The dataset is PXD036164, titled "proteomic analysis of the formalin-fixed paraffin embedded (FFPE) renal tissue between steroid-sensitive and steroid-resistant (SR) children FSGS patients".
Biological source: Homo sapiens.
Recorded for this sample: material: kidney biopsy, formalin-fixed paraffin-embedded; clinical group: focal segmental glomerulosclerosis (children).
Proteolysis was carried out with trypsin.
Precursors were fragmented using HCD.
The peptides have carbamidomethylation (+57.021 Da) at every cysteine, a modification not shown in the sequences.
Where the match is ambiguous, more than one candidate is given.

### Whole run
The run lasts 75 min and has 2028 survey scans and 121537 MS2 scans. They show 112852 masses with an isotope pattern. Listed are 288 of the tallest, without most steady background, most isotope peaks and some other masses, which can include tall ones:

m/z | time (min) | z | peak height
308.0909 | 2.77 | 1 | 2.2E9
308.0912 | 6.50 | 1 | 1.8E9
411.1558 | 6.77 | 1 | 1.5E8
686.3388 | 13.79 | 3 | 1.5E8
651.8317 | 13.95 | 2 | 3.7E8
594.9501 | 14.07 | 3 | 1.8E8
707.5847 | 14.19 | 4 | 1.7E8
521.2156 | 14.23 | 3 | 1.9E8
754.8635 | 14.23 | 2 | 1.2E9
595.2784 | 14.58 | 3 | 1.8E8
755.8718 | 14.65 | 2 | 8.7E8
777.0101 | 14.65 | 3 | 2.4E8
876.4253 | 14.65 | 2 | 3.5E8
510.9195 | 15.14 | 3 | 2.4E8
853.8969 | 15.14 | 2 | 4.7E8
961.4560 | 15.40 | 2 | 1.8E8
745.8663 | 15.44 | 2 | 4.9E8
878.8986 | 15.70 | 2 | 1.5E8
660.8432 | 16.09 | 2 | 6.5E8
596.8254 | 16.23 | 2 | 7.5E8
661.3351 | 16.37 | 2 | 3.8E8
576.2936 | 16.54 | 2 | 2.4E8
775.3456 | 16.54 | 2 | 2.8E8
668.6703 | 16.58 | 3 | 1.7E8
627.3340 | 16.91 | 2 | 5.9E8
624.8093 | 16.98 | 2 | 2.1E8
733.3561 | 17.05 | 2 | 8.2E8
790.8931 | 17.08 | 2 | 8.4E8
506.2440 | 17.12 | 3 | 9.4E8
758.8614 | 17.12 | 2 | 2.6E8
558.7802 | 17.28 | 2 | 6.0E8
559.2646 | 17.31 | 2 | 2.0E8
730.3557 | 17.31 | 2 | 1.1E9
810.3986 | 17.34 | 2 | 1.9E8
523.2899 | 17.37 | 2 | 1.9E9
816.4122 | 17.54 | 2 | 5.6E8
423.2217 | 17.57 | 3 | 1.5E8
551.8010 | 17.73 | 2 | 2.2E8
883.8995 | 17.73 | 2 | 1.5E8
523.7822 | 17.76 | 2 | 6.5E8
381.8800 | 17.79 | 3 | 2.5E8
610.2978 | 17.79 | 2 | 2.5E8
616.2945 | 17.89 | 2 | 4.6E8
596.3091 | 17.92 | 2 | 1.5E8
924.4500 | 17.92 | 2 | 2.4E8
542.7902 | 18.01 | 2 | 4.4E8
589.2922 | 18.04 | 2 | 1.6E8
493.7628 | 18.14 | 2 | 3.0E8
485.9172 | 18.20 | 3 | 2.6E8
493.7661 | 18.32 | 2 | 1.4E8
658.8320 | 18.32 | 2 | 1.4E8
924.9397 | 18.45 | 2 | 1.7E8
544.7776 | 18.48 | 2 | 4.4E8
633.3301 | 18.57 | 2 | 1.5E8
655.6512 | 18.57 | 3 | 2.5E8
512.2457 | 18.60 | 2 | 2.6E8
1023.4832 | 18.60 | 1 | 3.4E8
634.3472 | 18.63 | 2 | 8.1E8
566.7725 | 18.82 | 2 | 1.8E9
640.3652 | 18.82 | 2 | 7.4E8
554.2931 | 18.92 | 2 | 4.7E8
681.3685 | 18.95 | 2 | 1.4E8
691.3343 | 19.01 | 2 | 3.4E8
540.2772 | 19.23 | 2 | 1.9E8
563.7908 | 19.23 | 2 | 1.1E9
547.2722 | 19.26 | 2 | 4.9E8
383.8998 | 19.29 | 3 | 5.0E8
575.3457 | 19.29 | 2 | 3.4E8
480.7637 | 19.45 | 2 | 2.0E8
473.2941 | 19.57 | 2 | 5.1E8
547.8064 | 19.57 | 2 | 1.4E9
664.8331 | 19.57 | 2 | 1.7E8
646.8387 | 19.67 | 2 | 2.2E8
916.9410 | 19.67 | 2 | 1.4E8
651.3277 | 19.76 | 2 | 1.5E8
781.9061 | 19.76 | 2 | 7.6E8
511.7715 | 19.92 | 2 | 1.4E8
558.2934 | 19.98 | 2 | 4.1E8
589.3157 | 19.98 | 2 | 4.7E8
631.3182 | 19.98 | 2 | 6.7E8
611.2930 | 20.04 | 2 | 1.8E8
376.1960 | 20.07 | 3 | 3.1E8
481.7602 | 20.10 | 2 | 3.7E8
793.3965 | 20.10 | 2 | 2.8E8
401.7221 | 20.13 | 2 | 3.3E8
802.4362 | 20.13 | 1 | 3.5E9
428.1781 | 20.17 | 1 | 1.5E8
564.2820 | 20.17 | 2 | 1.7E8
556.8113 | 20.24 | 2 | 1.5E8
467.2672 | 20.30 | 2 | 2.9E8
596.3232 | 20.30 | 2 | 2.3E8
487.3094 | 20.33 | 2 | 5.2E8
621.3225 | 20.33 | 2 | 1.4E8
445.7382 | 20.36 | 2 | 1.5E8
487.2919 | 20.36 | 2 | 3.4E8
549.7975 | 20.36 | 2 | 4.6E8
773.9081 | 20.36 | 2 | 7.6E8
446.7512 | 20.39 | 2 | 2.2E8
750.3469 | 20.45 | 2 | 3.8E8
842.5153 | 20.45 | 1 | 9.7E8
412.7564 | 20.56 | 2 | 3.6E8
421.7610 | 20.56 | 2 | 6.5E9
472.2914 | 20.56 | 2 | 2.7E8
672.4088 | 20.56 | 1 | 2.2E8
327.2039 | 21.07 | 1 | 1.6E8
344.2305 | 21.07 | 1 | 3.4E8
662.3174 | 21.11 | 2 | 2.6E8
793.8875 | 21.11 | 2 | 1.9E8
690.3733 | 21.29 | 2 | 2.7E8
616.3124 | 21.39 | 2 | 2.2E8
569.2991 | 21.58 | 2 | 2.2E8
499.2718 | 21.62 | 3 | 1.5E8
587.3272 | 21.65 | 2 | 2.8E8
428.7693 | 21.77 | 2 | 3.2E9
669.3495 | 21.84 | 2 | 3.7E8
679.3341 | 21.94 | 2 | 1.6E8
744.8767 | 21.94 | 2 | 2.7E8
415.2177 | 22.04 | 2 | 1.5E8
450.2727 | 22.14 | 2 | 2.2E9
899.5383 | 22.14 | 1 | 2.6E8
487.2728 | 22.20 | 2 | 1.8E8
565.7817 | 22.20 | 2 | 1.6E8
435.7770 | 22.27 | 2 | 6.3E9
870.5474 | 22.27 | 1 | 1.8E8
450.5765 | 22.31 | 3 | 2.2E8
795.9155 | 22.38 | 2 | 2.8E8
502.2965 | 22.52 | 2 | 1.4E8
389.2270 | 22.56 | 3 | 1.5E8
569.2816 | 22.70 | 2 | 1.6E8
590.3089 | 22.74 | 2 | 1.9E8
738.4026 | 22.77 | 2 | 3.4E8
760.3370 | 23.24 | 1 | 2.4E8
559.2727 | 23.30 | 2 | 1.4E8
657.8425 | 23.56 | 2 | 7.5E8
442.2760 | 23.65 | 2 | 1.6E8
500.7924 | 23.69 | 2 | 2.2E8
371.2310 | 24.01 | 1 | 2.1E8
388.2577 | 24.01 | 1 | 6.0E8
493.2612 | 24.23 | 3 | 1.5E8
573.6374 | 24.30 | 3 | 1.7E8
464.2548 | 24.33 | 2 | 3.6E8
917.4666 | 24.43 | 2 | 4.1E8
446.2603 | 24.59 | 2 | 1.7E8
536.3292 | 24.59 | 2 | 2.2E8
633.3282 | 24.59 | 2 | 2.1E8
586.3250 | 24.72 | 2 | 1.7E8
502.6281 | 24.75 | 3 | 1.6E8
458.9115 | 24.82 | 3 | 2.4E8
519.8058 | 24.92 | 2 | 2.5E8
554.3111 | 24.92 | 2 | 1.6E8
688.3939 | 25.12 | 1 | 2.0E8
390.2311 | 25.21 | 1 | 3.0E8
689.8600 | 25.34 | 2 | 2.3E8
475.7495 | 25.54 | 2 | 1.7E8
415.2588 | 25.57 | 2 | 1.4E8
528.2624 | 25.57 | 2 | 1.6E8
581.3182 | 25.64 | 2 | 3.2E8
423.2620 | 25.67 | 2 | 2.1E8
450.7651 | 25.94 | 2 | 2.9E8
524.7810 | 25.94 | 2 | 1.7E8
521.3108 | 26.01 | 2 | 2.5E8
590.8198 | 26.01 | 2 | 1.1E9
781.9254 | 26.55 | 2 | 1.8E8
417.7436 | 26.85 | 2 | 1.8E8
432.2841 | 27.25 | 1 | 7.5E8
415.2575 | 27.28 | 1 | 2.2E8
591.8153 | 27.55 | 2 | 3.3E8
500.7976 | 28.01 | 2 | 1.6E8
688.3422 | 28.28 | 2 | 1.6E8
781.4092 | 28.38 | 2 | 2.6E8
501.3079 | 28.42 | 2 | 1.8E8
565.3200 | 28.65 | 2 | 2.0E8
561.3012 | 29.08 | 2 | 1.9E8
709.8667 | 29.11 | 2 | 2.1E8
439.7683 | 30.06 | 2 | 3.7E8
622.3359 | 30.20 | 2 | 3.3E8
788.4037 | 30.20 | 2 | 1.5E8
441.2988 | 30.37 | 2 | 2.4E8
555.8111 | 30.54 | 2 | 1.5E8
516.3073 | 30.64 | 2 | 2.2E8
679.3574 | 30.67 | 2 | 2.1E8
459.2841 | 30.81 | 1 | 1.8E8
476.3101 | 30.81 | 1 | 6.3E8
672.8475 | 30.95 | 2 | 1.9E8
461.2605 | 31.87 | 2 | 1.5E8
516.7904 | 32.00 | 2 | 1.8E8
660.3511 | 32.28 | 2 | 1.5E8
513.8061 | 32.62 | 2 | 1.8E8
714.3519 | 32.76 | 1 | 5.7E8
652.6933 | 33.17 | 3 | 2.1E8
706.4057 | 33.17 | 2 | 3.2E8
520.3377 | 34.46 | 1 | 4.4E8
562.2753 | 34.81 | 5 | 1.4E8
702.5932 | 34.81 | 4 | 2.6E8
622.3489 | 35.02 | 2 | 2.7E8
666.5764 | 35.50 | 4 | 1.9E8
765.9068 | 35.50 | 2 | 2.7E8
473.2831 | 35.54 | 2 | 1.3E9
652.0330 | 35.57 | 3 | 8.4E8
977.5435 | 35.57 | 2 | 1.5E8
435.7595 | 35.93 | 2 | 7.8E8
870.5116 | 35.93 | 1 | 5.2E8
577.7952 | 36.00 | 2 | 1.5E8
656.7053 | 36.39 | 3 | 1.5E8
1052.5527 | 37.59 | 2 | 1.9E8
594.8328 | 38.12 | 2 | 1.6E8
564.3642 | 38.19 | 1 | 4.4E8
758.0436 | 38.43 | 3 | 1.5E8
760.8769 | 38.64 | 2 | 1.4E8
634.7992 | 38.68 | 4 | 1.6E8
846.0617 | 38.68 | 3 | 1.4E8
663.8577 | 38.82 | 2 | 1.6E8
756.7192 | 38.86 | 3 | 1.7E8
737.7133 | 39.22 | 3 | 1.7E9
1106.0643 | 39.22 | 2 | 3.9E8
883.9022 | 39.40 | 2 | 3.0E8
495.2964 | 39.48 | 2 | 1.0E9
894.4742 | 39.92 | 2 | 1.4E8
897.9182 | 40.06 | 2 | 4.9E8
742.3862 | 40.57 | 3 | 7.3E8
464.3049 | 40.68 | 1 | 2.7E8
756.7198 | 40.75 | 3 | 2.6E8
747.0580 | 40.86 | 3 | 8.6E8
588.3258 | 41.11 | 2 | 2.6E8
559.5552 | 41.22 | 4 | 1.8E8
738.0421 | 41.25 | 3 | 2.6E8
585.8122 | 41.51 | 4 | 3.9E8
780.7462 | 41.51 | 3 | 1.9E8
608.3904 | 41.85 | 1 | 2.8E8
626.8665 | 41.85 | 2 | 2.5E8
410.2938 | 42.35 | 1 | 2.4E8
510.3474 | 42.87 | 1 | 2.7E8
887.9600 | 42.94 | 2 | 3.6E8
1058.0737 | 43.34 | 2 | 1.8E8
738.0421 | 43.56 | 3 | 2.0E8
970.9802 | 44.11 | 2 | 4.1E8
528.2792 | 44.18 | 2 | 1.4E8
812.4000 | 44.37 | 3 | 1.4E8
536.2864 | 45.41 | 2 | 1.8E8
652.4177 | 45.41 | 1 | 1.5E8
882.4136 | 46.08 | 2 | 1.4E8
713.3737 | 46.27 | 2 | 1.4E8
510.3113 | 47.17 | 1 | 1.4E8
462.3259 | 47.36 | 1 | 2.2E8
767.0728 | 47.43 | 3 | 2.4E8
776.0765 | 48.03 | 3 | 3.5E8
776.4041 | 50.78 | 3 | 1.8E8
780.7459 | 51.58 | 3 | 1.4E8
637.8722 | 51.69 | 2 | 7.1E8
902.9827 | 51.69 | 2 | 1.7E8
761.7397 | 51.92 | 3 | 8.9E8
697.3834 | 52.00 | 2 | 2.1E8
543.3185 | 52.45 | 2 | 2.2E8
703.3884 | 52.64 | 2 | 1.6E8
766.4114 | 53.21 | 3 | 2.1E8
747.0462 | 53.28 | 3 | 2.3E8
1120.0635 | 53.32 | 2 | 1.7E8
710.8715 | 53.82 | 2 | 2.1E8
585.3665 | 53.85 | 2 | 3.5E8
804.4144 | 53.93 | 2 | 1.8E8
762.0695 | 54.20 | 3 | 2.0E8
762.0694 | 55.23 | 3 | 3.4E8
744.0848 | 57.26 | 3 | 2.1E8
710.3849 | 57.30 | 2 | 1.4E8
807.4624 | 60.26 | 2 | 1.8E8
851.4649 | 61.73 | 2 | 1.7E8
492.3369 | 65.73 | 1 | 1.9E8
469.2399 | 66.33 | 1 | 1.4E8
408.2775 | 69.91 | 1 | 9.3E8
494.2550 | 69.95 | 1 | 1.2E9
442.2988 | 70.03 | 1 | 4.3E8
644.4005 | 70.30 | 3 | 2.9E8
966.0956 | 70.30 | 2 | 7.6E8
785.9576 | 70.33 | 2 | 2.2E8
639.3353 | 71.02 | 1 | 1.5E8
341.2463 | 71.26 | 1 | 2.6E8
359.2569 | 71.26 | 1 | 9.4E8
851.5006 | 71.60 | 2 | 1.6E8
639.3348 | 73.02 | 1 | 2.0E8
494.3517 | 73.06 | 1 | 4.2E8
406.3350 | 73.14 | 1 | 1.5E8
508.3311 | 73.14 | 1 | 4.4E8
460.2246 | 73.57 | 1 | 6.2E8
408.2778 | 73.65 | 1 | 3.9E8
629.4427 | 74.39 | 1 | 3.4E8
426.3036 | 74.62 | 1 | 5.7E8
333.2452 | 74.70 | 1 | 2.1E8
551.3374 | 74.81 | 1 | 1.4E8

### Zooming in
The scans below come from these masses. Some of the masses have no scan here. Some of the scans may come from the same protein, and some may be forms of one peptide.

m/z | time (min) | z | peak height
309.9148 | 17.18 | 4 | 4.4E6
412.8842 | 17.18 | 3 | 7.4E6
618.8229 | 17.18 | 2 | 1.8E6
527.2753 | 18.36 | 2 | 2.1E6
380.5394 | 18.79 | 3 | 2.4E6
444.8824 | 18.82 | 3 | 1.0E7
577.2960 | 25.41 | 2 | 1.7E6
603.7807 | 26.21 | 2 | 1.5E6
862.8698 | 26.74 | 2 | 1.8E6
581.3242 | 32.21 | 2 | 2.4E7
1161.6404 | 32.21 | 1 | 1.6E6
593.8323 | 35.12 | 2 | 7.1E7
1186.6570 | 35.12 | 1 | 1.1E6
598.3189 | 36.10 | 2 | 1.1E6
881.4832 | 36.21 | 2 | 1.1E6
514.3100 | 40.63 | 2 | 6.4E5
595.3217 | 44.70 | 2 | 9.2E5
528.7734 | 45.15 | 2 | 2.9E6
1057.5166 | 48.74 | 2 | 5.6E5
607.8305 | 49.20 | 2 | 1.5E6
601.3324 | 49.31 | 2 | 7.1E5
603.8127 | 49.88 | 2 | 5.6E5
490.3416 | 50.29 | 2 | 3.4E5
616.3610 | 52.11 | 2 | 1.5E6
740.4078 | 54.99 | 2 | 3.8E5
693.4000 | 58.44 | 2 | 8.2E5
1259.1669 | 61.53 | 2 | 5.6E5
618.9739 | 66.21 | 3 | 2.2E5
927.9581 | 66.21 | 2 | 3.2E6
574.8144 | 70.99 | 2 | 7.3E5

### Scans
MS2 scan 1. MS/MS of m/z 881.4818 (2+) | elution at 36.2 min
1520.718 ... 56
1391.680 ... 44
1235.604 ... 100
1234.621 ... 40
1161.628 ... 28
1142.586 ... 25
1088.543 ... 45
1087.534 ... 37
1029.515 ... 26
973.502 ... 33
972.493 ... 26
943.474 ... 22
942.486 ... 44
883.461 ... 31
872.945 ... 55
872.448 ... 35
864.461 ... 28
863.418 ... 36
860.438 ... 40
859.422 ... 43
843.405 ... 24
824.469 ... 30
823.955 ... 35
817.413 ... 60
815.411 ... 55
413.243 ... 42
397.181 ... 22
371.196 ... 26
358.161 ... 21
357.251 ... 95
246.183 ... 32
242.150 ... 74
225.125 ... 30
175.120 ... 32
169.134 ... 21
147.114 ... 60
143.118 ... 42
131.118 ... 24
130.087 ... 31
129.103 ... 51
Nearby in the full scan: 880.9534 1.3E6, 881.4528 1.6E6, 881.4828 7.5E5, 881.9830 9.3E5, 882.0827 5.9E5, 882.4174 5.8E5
Candidate peptides:
- DELTK[Methyl]NQVSLTCLVK (confidence 85%)
- none of these (confidence 15%)
Fragment ions:
147.114 y(1)
246.183 y(2)
1161.628 y(10)
823.955 y(14)²⁺
358.161 b(3)
843.405 b(7)
942.486 b(8)
1029.515 b(9)
1142.586 b(10)
129.103 y(1)-H2O
130.087 y(1)-NH3
872.945 prec-NH3²⁺
357.251 int. LTK[Methyl]

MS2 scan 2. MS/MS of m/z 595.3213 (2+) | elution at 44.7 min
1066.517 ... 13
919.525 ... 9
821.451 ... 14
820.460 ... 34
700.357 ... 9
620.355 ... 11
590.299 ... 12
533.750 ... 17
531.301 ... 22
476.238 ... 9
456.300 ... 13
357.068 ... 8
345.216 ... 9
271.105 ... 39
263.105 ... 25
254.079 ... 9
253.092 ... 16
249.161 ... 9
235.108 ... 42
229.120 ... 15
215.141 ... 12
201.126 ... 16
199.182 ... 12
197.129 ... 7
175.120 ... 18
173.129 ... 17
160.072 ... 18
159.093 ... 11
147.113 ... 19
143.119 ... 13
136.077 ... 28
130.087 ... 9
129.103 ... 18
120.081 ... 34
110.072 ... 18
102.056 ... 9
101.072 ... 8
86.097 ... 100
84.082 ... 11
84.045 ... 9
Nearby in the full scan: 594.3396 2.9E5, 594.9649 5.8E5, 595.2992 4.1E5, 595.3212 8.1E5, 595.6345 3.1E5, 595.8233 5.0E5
Candidate peptides:
- [Formyl]-NQVSLTCLVK (confidence 35%)
- none of these (confidence 65%)
Fragment ions:
147.113 y(1)
820.460 y(7)
919.525 y(8)
271.105 b(2)
129.103 y(1)-H2O
130.087 y(1)-NH3
253.092 b(2)-H2O
254.079 b(2)-NH3
84.045 immonium Q-NH3
84.082 immonium K-NH3
86.097 immonium L/I
101.072 immonium Q

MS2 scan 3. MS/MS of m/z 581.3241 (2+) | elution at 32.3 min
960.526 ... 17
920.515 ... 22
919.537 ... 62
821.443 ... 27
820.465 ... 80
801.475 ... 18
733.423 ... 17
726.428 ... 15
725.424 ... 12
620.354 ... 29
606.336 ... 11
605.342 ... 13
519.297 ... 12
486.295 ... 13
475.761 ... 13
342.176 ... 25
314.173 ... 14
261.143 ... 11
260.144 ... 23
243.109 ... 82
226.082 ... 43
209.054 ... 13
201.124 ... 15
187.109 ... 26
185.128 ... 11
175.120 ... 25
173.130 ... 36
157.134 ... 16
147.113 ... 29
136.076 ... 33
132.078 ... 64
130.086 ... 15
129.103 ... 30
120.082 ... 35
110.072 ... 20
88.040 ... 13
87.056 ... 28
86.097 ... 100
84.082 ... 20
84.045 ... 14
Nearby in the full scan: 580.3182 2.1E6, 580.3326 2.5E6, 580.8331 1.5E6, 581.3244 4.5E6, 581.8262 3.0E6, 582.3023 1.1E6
Candidate peptides:
- NQVSLTCLVK (confidence 99%)
Fragment ions:
147.113 y(1)
519.297 y(4)
620.354 y(5)
733.423 y(6)
820.465 y(7)
919.537 y(8)
243.109 b(2)
342.176 b(3)
129.103 y(1)-H2O
130.086 y(1)-NH3
226.082 b(2)-NH3
87.056 a(1)
173.130 int. SL-CO
187.109 int. VS
201.124 int. SL
84.045 immonium Q-NH3
84.082 immonium K-NH3
86.097 immonium L/I

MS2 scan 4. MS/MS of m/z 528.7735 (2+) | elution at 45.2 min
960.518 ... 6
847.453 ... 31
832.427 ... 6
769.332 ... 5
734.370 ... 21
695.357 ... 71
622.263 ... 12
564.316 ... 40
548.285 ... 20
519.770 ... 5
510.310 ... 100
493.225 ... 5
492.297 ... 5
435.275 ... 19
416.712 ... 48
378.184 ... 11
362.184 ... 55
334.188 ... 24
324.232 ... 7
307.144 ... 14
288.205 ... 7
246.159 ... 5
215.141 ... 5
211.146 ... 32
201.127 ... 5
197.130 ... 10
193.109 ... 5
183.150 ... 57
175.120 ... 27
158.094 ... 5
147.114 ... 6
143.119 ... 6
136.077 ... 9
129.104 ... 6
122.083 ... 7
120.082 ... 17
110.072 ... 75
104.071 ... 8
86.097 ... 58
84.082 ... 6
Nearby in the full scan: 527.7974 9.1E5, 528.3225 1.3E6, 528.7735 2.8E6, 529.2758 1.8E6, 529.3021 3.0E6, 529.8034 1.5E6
Candidate peptides:
- [Gln->pyro-Glu]-QLHMEFLR (confidence 99%)
Fragment ions:
175.120 y(1)
288.205 y(2)
435.275 y(3)
564.316 y(4)
695.357 y(5)
832.427 y(6)
416.712 y(6)²⁺
362.184 b(3)
493.225 b(4)
622.263 b(5)
769.332 b(6)
158.094 y(1)-NH3
197.130 a(2)
334.188 a(3)
519.770 prec-H2O²⁺
86.097 immonium L/I
110.072 immonium H
120.082 immonium F

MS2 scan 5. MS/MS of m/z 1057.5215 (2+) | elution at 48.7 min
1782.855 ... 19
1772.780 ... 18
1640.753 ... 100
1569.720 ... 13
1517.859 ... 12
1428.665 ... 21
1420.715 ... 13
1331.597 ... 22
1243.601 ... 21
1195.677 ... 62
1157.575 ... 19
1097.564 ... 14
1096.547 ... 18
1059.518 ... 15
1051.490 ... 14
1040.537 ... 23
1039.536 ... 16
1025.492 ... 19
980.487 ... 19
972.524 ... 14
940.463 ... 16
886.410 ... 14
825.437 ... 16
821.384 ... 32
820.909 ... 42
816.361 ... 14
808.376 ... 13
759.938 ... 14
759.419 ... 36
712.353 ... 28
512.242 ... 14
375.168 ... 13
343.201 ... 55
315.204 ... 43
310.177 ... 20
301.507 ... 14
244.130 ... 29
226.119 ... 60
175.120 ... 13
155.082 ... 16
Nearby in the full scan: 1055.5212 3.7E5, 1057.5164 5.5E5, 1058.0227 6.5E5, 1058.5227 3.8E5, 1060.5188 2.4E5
Candidate peptides:
- ATAVMPDGQFK[Formyl]DISLSDYK (confidence 90%)
Fragment ions:
310.177 y(2)
512.242 y(4)
712.353 y(6)
825.437 y(7)
940.463 y(8)
1096.547 y(9)
1243.601 y(10)
1640.753 y(14)
820.909 y(14)²⁺
886.410 y(15)²⁺
244.130 b(3)
343.201 b(4)
155.082 b(2)-H2O
226.119 b(3)-H2O
315.204 a(4)

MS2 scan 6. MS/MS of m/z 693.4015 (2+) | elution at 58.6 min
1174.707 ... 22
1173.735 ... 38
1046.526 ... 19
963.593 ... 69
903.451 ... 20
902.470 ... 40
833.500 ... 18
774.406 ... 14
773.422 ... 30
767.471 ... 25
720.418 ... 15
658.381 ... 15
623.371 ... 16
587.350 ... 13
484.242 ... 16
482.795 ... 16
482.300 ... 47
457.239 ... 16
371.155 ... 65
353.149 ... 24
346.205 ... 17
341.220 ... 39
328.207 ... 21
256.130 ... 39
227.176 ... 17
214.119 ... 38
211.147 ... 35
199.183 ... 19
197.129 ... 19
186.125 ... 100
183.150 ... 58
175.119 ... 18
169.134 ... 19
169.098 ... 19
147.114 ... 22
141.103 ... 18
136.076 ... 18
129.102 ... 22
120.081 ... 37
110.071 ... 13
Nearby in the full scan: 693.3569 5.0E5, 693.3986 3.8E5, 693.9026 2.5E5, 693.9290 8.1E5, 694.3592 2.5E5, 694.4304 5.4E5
Candidate peptides: unknown

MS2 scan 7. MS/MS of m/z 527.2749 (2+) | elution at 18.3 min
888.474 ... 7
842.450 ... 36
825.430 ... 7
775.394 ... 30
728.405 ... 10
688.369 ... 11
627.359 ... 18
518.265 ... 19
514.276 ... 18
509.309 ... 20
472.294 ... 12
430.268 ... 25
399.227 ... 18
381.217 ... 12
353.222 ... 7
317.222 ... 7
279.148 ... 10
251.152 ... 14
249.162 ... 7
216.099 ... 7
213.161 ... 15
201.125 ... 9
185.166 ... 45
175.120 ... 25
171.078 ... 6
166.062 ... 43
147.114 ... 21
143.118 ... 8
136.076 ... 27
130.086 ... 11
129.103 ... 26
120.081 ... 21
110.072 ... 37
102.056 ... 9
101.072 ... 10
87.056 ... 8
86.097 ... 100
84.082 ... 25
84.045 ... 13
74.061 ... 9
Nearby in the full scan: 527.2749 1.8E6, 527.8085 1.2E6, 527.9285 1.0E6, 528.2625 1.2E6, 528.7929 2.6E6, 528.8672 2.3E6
Candidate peptides:
- [Formyl]-HLSSEPLSR (confidence 85%)
- none of these (confidence 15%)
Fragment ions:
175.120 y(1)
472.294 y(4)
688.369 y(6)
775.394 y(7)
888.474 y(8)
166.062 b(1)
279.148 b(2)
251.152 a(2)
518.265 prec-H2O²⁺
201.125 int. LS
84.045 immonium E-H2O
86.097 immonium L/I
102.056 immonium E
110.072 immonium H

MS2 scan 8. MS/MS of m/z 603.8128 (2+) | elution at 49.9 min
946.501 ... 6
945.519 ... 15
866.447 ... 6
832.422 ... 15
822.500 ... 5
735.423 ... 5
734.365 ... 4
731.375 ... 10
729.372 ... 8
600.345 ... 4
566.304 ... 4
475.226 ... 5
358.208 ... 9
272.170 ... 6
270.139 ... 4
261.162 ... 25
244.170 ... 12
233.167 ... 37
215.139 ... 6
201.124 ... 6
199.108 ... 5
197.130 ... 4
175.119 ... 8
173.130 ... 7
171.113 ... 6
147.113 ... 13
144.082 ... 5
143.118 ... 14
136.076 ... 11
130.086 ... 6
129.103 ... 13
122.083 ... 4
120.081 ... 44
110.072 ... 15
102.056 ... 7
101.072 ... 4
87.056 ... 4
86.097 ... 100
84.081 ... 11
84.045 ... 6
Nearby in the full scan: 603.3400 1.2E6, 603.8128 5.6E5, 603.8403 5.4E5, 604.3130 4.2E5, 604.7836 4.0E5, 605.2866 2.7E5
Candidate peptides:
- [Formyl]-GLAAHYFFPR (confidence 50%)
- none of these (confidence 50%)
Fragment ions:
175.119 y(1)
272.170 y(2)
566.304 y(4)
729.372 y(5)
199.108 b(2)
171.113 a(2)
86.097 immonium L/I
110.072 immonium H
120.081 immonium F
136.076 immonium Y

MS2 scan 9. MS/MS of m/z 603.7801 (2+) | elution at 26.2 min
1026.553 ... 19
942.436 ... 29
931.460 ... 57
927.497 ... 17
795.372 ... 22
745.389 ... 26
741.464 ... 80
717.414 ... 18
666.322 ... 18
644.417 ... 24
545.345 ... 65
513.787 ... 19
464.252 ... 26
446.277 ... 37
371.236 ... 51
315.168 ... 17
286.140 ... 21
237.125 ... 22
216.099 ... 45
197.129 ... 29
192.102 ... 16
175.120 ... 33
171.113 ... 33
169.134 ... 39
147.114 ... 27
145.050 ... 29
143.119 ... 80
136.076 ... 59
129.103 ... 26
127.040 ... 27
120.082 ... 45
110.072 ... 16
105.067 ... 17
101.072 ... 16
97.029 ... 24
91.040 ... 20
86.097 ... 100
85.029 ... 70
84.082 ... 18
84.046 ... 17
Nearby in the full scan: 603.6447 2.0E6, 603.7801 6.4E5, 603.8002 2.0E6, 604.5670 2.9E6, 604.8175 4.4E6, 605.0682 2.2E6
Candidate peptides:
- YTFEEFSQR (confidence 99%)
Fragment ions:
175.120 y(1)
666.322 y(5)
795.372 y(6)
942.436 y(7)
237.125 a(2)
84.046 immonium E-H2O
101.072 immonium Q
120.082 immonium F
136.076 immonium Y

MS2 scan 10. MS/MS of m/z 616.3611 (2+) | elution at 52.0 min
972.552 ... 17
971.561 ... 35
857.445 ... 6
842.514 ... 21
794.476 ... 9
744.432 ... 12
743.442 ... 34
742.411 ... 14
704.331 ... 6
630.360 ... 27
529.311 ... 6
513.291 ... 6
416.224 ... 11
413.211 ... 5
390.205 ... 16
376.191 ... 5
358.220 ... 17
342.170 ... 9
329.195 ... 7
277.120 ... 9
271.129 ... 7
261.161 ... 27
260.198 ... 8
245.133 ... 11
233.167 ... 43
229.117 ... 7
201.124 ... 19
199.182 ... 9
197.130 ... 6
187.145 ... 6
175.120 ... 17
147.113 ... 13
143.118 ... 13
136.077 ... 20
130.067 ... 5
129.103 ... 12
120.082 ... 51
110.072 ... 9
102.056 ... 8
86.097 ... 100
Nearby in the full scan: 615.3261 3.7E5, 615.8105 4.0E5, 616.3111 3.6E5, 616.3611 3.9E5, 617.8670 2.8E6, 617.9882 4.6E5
Candidate peptides:
- LFEVITLSGPR (confidence 99%)
Fragment ions:
175.120 y(1)
329.195 y(3)
416.224 y(4)
529.311 y(5)
630.360 y(6)
743.442 y(7)
842.514 y(8)
971.561 y(9)
261.161 b(2)
390.205 b(3)
233.167 a(2)
201.124 int. LS
277.120 int. FE
376.191 int. FEV
86.097 immonium L/I
102.056 immonium E
120.082 immonium F

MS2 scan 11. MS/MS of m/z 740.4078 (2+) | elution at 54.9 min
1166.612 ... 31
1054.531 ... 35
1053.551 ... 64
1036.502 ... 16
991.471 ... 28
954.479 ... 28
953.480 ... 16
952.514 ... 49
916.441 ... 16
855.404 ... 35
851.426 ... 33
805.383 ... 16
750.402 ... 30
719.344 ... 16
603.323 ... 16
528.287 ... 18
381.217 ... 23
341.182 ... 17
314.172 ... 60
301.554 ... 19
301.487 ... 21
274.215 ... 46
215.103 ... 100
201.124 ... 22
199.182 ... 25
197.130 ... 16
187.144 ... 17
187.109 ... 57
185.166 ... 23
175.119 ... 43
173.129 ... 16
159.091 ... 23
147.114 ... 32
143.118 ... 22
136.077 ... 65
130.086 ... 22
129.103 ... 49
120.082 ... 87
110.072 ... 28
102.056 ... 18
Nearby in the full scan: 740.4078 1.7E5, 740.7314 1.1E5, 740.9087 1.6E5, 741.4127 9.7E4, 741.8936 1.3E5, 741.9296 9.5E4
Candidate peptides: none found

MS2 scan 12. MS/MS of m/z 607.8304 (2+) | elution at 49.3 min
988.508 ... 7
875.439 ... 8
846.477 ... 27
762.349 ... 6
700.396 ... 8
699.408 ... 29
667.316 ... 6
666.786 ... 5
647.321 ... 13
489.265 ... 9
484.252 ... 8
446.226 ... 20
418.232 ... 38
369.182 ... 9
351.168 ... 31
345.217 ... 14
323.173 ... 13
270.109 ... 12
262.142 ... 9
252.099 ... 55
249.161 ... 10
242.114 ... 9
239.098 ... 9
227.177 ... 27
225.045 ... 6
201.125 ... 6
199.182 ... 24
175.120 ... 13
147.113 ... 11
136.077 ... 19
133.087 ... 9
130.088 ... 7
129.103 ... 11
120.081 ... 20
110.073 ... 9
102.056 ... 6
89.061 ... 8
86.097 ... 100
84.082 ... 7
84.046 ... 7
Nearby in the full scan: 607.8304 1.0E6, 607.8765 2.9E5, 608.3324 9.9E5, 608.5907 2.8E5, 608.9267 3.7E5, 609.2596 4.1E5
Candidate peptides:
- [Formyl]-GPSVFPLAPSSK (confidence 85%)
- none of these (confidence 15%)
Fragment ions:
147.113 y(1)
418.232 y(4)
489.265 y(5)
699.408 y(7)
846.477 y(8)
270.109 b(3)
369.182 b(4)
129.103 y(1)-H2O
130.088 y(1)-NH3
252.099 b(3)-H2O
351.168 b(4)-H2O
242.114 a(3)
84.082 immonium K-NH3
86.097 immonium L/I
120.081 immonium F

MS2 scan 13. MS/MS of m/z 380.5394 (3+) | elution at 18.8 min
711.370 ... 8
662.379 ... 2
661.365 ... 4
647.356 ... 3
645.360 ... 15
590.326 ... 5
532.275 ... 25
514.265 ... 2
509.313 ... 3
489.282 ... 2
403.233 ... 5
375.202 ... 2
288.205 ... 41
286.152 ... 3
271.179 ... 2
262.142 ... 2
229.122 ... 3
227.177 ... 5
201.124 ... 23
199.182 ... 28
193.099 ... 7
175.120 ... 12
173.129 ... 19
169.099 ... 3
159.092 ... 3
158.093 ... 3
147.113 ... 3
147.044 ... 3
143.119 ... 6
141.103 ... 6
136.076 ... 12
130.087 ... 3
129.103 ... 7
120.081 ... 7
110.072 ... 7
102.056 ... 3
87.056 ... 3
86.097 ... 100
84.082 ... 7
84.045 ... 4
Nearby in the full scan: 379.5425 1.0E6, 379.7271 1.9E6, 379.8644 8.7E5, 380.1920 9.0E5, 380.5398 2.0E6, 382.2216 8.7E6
Candidate peptides: none found

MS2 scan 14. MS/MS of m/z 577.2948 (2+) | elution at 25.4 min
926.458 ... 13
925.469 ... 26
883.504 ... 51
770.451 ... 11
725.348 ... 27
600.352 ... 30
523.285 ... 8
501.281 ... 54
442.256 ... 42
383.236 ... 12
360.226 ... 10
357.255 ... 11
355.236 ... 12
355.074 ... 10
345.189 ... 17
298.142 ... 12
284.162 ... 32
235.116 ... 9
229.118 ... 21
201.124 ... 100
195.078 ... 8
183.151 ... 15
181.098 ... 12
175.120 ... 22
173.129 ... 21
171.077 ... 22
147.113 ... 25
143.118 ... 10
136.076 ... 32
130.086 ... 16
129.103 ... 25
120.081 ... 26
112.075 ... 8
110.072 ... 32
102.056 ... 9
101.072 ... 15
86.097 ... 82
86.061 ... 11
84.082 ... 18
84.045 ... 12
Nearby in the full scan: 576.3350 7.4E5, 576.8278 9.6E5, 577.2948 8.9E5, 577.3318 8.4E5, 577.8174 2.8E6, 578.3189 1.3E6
Candidate peptides:
- DISLSDYK[Formyl]GK (confidence 90%)
Fragment ions:
147.113 y(1)
360.226 y(3)
523.285 y(4)
725.348 y(6)
925.469 y(8)
229.118 b(2)
129.103 y(1)-H2O
130.086 y(1)-NH3
298.142 b(3)-H2O
201.124 a(2)
84.082 immonium K-NH3
86.097 immonium L/I
136.076 immonium Y

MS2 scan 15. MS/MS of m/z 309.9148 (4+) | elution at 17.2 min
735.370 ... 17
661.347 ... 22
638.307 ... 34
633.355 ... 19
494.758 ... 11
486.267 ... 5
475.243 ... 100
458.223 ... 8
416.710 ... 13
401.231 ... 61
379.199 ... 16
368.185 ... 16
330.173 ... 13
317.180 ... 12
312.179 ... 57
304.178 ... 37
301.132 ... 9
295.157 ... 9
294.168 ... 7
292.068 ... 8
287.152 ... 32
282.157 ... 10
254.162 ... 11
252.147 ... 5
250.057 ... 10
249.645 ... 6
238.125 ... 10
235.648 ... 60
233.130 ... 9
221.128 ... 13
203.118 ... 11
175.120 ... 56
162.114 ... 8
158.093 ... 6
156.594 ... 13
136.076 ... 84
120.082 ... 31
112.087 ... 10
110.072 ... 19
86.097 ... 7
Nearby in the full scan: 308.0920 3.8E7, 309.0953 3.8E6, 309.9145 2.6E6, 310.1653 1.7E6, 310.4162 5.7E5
Candidate peptides:
- TFRPPYYHR (confidence 99%)
Fragment ions:
175.120 y(1)
312.179 y(2)
156.594 y(2)²⁺
475.243 y(3)
238.125 y(3)²⁺
638.307 y(4)
368.185 y(5)²⁺
416.710 y(6)²⁺
494.758 y(7)²⁺
330.173 y(7)³⁺
379.199 y(8)³⁺
203.118 b(3)²⁺
158.093 y(1)-NH3
294.168 y(2)-H2O
295.157 y(2)-NH3
221.128 a(2)
254.162 int. RP
301.132 int. YH
304.178 int. FR
401.231 int. FRP
110.072 immonium H
112.087 immonium R-NH3
120.082 immonium F
136.076 immonium Y

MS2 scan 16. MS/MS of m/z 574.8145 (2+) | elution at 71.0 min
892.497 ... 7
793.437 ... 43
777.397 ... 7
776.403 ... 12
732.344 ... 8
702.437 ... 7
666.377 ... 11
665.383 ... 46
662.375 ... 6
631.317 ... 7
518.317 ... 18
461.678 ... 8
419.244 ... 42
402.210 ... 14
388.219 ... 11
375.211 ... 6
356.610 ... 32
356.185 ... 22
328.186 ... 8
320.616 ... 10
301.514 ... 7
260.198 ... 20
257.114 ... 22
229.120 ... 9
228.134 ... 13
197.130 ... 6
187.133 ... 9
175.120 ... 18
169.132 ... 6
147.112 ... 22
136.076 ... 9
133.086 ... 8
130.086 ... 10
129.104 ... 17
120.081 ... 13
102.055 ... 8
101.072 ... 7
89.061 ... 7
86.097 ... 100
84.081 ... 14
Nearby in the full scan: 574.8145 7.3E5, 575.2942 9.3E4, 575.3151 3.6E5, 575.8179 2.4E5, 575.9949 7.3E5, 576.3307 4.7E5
Candidate peptides:
- [Formyl]-DIVQFVPFR (confidence 90%)
Fragment ions:
175.120 y(1)
419.244 y(3)
518.317 y(4)
665.383 y(5)
793.437 y(6)
892.497 y(7)
257.114 b(2)
356.185 b(3)
631.317 b(5)
402.210 y(3)-NH3
776.403 y(6)-NH3
229.120 a(2)
328.186 a(3)
197.130 int. VP
228.134 int. VQ
86.097 immonium L/I
101.072 immonium Q
120.081 immonium F

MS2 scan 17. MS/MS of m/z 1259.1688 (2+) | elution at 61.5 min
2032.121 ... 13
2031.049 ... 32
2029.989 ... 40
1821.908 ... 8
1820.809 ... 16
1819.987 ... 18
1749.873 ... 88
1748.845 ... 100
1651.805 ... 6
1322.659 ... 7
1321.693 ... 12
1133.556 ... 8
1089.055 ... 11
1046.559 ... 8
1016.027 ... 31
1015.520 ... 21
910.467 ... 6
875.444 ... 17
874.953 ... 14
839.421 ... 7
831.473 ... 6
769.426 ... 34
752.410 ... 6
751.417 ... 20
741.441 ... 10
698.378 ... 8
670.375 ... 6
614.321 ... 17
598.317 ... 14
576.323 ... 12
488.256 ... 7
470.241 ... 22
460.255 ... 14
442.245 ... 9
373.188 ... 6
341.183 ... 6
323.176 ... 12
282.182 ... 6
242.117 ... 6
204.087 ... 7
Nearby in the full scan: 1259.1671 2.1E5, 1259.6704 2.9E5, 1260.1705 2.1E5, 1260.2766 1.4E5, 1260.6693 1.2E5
Candidate peptides:
- GPSVFPLAPSSK[Formyl]STSGGTAALGCLVK (confidence 15%)
- GPSVFPLAPSS[Formyl]KSTSGGTAALGCLVK (confidence 10%)
- GPSVFPLAPS[Formyl]SKSTSGGTAALGCLVK (confidence 10%)
- none of these (confidence 65%)
These differ only in where the modification sits.
Fragment ions (first sequence):
576.323 y(5)
831.473 y(8)
1046.559 y(11)
1321.693 y(14)
1651.805 y(17)
874.953 y(18)²⁺
910.467 y(19)²⁺
1015.520 y(21)²⁺
1089.055 y(22)²⁺
242.117 b(3)
341.183 b(4)
488.256 b(5)
698.378 b(7)
769.426 b(8)
323.176 b(4)-H2O
470.241 b(5)-H2O
751.417 b(8)-H2O
460.255 a(5)
282.182 int. PLA
1016.027 y(21)²⁺ 13C

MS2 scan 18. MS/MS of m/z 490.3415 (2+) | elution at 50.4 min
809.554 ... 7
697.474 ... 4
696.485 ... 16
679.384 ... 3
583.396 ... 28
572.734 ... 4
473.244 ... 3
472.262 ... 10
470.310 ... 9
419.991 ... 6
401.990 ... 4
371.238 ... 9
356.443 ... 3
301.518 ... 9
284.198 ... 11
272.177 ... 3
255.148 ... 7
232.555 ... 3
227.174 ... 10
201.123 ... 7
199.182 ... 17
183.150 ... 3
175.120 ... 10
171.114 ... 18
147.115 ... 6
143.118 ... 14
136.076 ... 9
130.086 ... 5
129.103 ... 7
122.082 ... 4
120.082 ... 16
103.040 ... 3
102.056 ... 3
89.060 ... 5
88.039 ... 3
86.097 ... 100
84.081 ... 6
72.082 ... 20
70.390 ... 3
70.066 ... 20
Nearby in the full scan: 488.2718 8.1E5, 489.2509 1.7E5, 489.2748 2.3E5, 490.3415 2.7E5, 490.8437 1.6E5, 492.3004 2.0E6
Candidate peptides:
- AVIILVPVR (confidence 98%)
Fragment ions:
175.120 y(1)
371.238 y(3)
470.310 y(4)
583.396 y(5)
696.485 y(6)
809.554 y(7)
171.114 b(2)
284.198 b(3)
143.118 a(2)
70.066 immonium P
72.082 immonium V
86.097 immonium L/I

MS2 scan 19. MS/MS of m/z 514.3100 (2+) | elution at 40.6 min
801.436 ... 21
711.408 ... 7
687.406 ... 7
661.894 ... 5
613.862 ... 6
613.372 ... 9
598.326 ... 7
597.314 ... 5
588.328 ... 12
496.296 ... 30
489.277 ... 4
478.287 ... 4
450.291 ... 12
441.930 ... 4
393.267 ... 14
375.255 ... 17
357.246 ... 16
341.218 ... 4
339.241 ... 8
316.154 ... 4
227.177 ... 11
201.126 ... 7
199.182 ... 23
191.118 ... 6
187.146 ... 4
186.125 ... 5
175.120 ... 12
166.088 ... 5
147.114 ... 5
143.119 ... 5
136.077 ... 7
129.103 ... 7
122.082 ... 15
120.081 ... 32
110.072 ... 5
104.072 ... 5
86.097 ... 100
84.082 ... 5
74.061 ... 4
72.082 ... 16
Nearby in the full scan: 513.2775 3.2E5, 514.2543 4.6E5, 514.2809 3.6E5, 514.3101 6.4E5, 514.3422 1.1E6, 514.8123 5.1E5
Candidate peptides:
- LLNVWQVR (confidence 98%)
Fragment ions:
175.120 y(1)
588.328 y(4)
687.406 y(5)
801.436 y(6)
227.177 b(2)
341.218 b(3)
199.182 a(2)
72.082 immonium V
86.097 immonium L/I

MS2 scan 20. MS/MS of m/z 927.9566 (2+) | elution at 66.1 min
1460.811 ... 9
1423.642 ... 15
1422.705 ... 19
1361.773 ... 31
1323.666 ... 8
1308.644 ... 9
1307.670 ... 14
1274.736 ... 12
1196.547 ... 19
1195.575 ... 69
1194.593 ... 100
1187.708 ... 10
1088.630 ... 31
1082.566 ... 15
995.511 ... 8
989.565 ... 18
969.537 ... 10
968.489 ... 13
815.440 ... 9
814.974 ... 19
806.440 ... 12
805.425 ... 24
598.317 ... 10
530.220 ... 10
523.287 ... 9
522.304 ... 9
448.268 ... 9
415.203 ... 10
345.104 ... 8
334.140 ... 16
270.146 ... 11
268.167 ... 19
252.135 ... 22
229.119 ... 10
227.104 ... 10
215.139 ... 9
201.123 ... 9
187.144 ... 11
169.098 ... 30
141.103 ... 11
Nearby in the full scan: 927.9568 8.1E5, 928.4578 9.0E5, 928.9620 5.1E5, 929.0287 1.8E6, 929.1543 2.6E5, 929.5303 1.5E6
Candidate peptides:
- EGFVDLPEYPFGLESR (confidence 90%)
Fragment ions:
805.425 y(7)
968.489 y(8)
1194.593 y(10)
1307.670 y(11)
1422.705 y(12)
334.140 b(3)
415.203 b(4)-H2O
530.220 b(5)-H2O

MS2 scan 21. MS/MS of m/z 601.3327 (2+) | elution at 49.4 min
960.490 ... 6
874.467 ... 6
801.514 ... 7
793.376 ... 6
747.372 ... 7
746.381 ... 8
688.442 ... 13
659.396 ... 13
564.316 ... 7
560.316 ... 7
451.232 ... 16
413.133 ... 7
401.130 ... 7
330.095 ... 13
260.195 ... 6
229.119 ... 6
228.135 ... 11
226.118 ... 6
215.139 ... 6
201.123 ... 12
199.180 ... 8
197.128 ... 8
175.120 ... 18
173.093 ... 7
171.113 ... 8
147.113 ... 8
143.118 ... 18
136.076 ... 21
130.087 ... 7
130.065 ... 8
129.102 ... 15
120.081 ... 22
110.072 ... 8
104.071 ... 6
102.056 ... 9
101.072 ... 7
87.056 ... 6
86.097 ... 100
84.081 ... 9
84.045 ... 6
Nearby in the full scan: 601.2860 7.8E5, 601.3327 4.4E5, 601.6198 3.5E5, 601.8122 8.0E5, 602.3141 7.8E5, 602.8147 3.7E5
Candidate peptides:
- AAVTLQAWWR (confidence 90%)
Fragment ions:
175.120 y(1)
746.381 y(5)
960.490 y(7)
84.045 immonium Q-NH3
86.097 immonium L/I
101.072 immonium Q

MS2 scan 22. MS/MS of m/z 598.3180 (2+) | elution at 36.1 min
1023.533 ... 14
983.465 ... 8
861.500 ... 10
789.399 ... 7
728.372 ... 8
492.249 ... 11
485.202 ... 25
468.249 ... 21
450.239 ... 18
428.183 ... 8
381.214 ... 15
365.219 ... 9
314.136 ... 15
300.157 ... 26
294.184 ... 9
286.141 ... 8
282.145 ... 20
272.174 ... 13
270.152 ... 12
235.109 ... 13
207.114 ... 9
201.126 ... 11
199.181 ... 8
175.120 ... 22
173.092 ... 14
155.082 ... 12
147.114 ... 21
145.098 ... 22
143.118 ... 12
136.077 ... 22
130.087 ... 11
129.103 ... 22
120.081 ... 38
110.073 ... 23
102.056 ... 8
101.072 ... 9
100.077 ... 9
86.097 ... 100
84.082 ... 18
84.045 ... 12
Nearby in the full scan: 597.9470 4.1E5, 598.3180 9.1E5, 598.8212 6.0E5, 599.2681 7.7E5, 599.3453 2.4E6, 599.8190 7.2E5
Candidate peptides:
- ATDDTTLLAFK (confidence 90%)
Fragment ions:
147.114 y(1)
294.184 y(2)
365.219 y(3)
1023.533 y(9)
173.092 b(2)
129.103 y(1)-H2O
130.087 y(1)-NH3
155.082 b(2)-H2O
145.098 a(2)
84.082 immonium K-NH3
86.097 immonium L/I
120.081 immonium F

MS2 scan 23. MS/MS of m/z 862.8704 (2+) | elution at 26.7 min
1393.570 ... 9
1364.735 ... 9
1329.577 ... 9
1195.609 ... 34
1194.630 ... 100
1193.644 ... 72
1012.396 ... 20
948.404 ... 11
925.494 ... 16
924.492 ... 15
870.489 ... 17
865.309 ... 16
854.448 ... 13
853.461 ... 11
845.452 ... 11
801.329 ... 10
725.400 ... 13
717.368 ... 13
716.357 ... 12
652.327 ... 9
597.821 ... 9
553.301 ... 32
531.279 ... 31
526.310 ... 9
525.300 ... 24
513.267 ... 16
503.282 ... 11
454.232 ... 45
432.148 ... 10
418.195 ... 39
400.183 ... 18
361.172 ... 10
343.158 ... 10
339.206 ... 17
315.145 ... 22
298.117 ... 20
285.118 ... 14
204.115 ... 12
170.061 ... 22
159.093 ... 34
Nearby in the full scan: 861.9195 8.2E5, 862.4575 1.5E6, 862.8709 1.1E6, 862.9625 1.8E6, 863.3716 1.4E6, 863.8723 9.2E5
Candidate peptides:
- WQQGNVFSCSVM[Oxidation]HE (confidence 85%)
- none of these (confidence 15%)
Fragment ions:
285.118 y(2)
432.148 y(3)
865.309 y(7)
1012.396 y(8)
315.145 b(2)
1393.570 y(12)-NH3
298.117 b(2)-NH3
159.093 immonium W

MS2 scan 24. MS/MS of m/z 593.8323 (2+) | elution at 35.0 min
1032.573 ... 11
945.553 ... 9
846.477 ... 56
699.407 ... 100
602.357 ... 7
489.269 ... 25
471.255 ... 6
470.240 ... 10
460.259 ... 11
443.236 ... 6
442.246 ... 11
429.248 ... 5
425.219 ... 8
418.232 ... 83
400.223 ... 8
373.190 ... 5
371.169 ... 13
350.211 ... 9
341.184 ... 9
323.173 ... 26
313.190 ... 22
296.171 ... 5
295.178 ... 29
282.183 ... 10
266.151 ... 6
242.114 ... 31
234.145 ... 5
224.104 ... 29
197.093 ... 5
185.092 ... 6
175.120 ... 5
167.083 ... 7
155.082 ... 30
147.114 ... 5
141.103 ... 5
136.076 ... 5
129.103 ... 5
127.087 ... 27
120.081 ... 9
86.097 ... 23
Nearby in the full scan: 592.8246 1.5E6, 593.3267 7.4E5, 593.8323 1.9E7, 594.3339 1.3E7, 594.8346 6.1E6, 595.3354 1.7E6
Against scan 12, this peptide measures about 28.00 Da lighter. Shared peaks include that scan's y(1), y(4), y(5), y(7) and y(8). Shifted by that mass: scan 12's b(3) to 242.114, b(4) to 341.184.
Candidate peptides:
- GPSVFPLAPSSK (confidence 99%)
Fragment ions:
147.114 y(1)
234.145 y(2)
418.232 y(4)
489.269 y(5)
602.357 y(6)
699.407 y(7)
350.211 y(7)²⁺
846.477 y(8)
945.553 y(9)
1032.573 y(10)
155.082 b(2)
242.114 b(3)
341.184 b(4)
129.103 y(1)-H2O
400.223 y(4)-H2O
471.255 y(5)-H2O
224.104 b(3)-H2O
323.173 b(4)-H2O
470.240 b(5)-H2O
127.087 a(2)
313.190 a(4)
167.083 int. PS-H2O
185.092 int. PS
282.183 int. PLA
86.097 immonium L/I
120.081 immonium F

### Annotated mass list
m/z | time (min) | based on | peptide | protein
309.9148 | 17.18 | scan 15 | TFRPPYYHR | HGD
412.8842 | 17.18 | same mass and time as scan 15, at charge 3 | TFRPPYYHR | HGD
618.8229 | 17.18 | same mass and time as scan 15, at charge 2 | TFRPPYYHR | HGD
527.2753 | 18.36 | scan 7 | [Formyl]-HLSSEPLSR | MT-ND4
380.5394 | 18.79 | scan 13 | unassigned | -
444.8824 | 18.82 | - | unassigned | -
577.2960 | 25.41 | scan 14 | DISLSDYK[Formyl]GK | PRDX1
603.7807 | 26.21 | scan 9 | YTFEEFSQR | MYO7B
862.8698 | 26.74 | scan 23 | WQQGNVFSCSVM[Oxidation]HE | Immunoglobulin gamma-1 heavy chain (P0DOX5) (or a close relative)
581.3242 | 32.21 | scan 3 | NQVSLTCLVK | Immunoglobulin gamma-1 heavy chain (P0DOX5) (or a close relative)
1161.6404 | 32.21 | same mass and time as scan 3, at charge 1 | NQVSLTCLVK | Immunoglobulin gamma-1 heavy chain (P0DOX5) (or a close relative)
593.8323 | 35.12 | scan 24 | GPSVFPLAPSSK | Immunoglobulin gamma-1 heavy chain (P0DOX5) (or a close relative)
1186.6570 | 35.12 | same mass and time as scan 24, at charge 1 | GPSVFPLAPSSK | Immunoglobulin gamma-1 heavy chain (P0DOX5) (or a close relative)
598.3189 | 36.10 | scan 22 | ATDDTTLLAFK | MYO7B
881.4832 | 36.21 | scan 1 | DELTK[Methyl]NQVSLTCLVK | Immunoglobulin gamma-1 heavy chain (P0DOX5) (or a close relative)
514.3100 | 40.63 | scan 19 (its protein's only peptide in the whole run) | LLNVWQVR | WDR43 (rests on one peptide)
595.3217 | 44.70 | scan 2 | [Formyl]-NQVSLTCLVK (only a guess) | Immunoglobulin gamma-1 heavy chain (P0DOX5) (or a close relative), if the peptide is right
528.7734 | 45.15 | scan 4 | [Gln->pyro-Glu]-QLHMEFLR | BHMT2
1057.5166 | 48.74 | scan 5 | ATAVMPDGQFK[Formyl]DISLSDYK | PRDX1
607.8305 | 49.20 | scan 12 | [Formyl]-GPSVFPLAPSSK | Immunoglobulin gamma-1 heavy chain (P0DOX5) (or a close relative)
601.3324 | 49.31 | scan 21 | AAVTLQAWWR | MYO7B
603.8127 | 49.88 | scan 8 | [Formyl]-GLAAHYFFPR (uncertain) | AP3B1, if the peptide is right
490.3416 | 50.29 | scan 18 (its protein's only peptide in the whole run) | AVIILVPVR | ATG4C (rests on one peptide)
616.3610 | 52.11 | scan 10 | LFEVITLSGPR | MYO7B
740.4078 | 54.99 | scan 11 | unassigned | -
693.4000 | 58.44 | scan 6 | unassigned | -
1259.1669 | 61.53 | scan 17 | GPSVFPLAPSSK[Formyl]STSGGTAALGCLVK (only a guess) | Immunoglobulin gamma-1 heavy chain (P0DOX5) (or a close relative), if the peptide is right
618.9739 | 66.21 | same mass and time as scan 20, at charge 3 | EGFVDLPEYPFGLESR | BHMT2
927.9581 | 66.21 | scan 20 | EGFVDLPEYPFGLESR | BHMT2
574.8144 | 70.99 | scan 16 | [Formyl]-DIVQFVPFR | CPNE3 (or a close relative)

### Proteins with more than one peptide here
- Scans 1, 3, 12, 23 and 24: 4 peptides of Immunoglobulin gamma-1 heavy chain (P0DOX5). These scans cover residues 124-135, 358-372 and 419-432 of its 449 residues. Each could also come from a close relative. Scans 2 and 17 may belong here too.
- Scans 4 and 20: 2 peptides of S-methylmethionine--homocysteine S-methyltransferase BHMT2 (BHMT2, Q9H2M3). These scans cover residues 58-65 and 250-265 of its 363 residues.
- Scans 5 and 14: 2 peptides of Peroxiredoxin-1 (PRDX1, Q06830). These scans cover residues 17-37 of its 199 residues.
- Scans 9, 10, 21 and 22: 4 peptides of Unconventional myosin-VIIb (MYO7B, Q6PIF6). These scans cover residues 695-703, 789-798, 1411-1421 and 1514-1524 of its 2116 residues.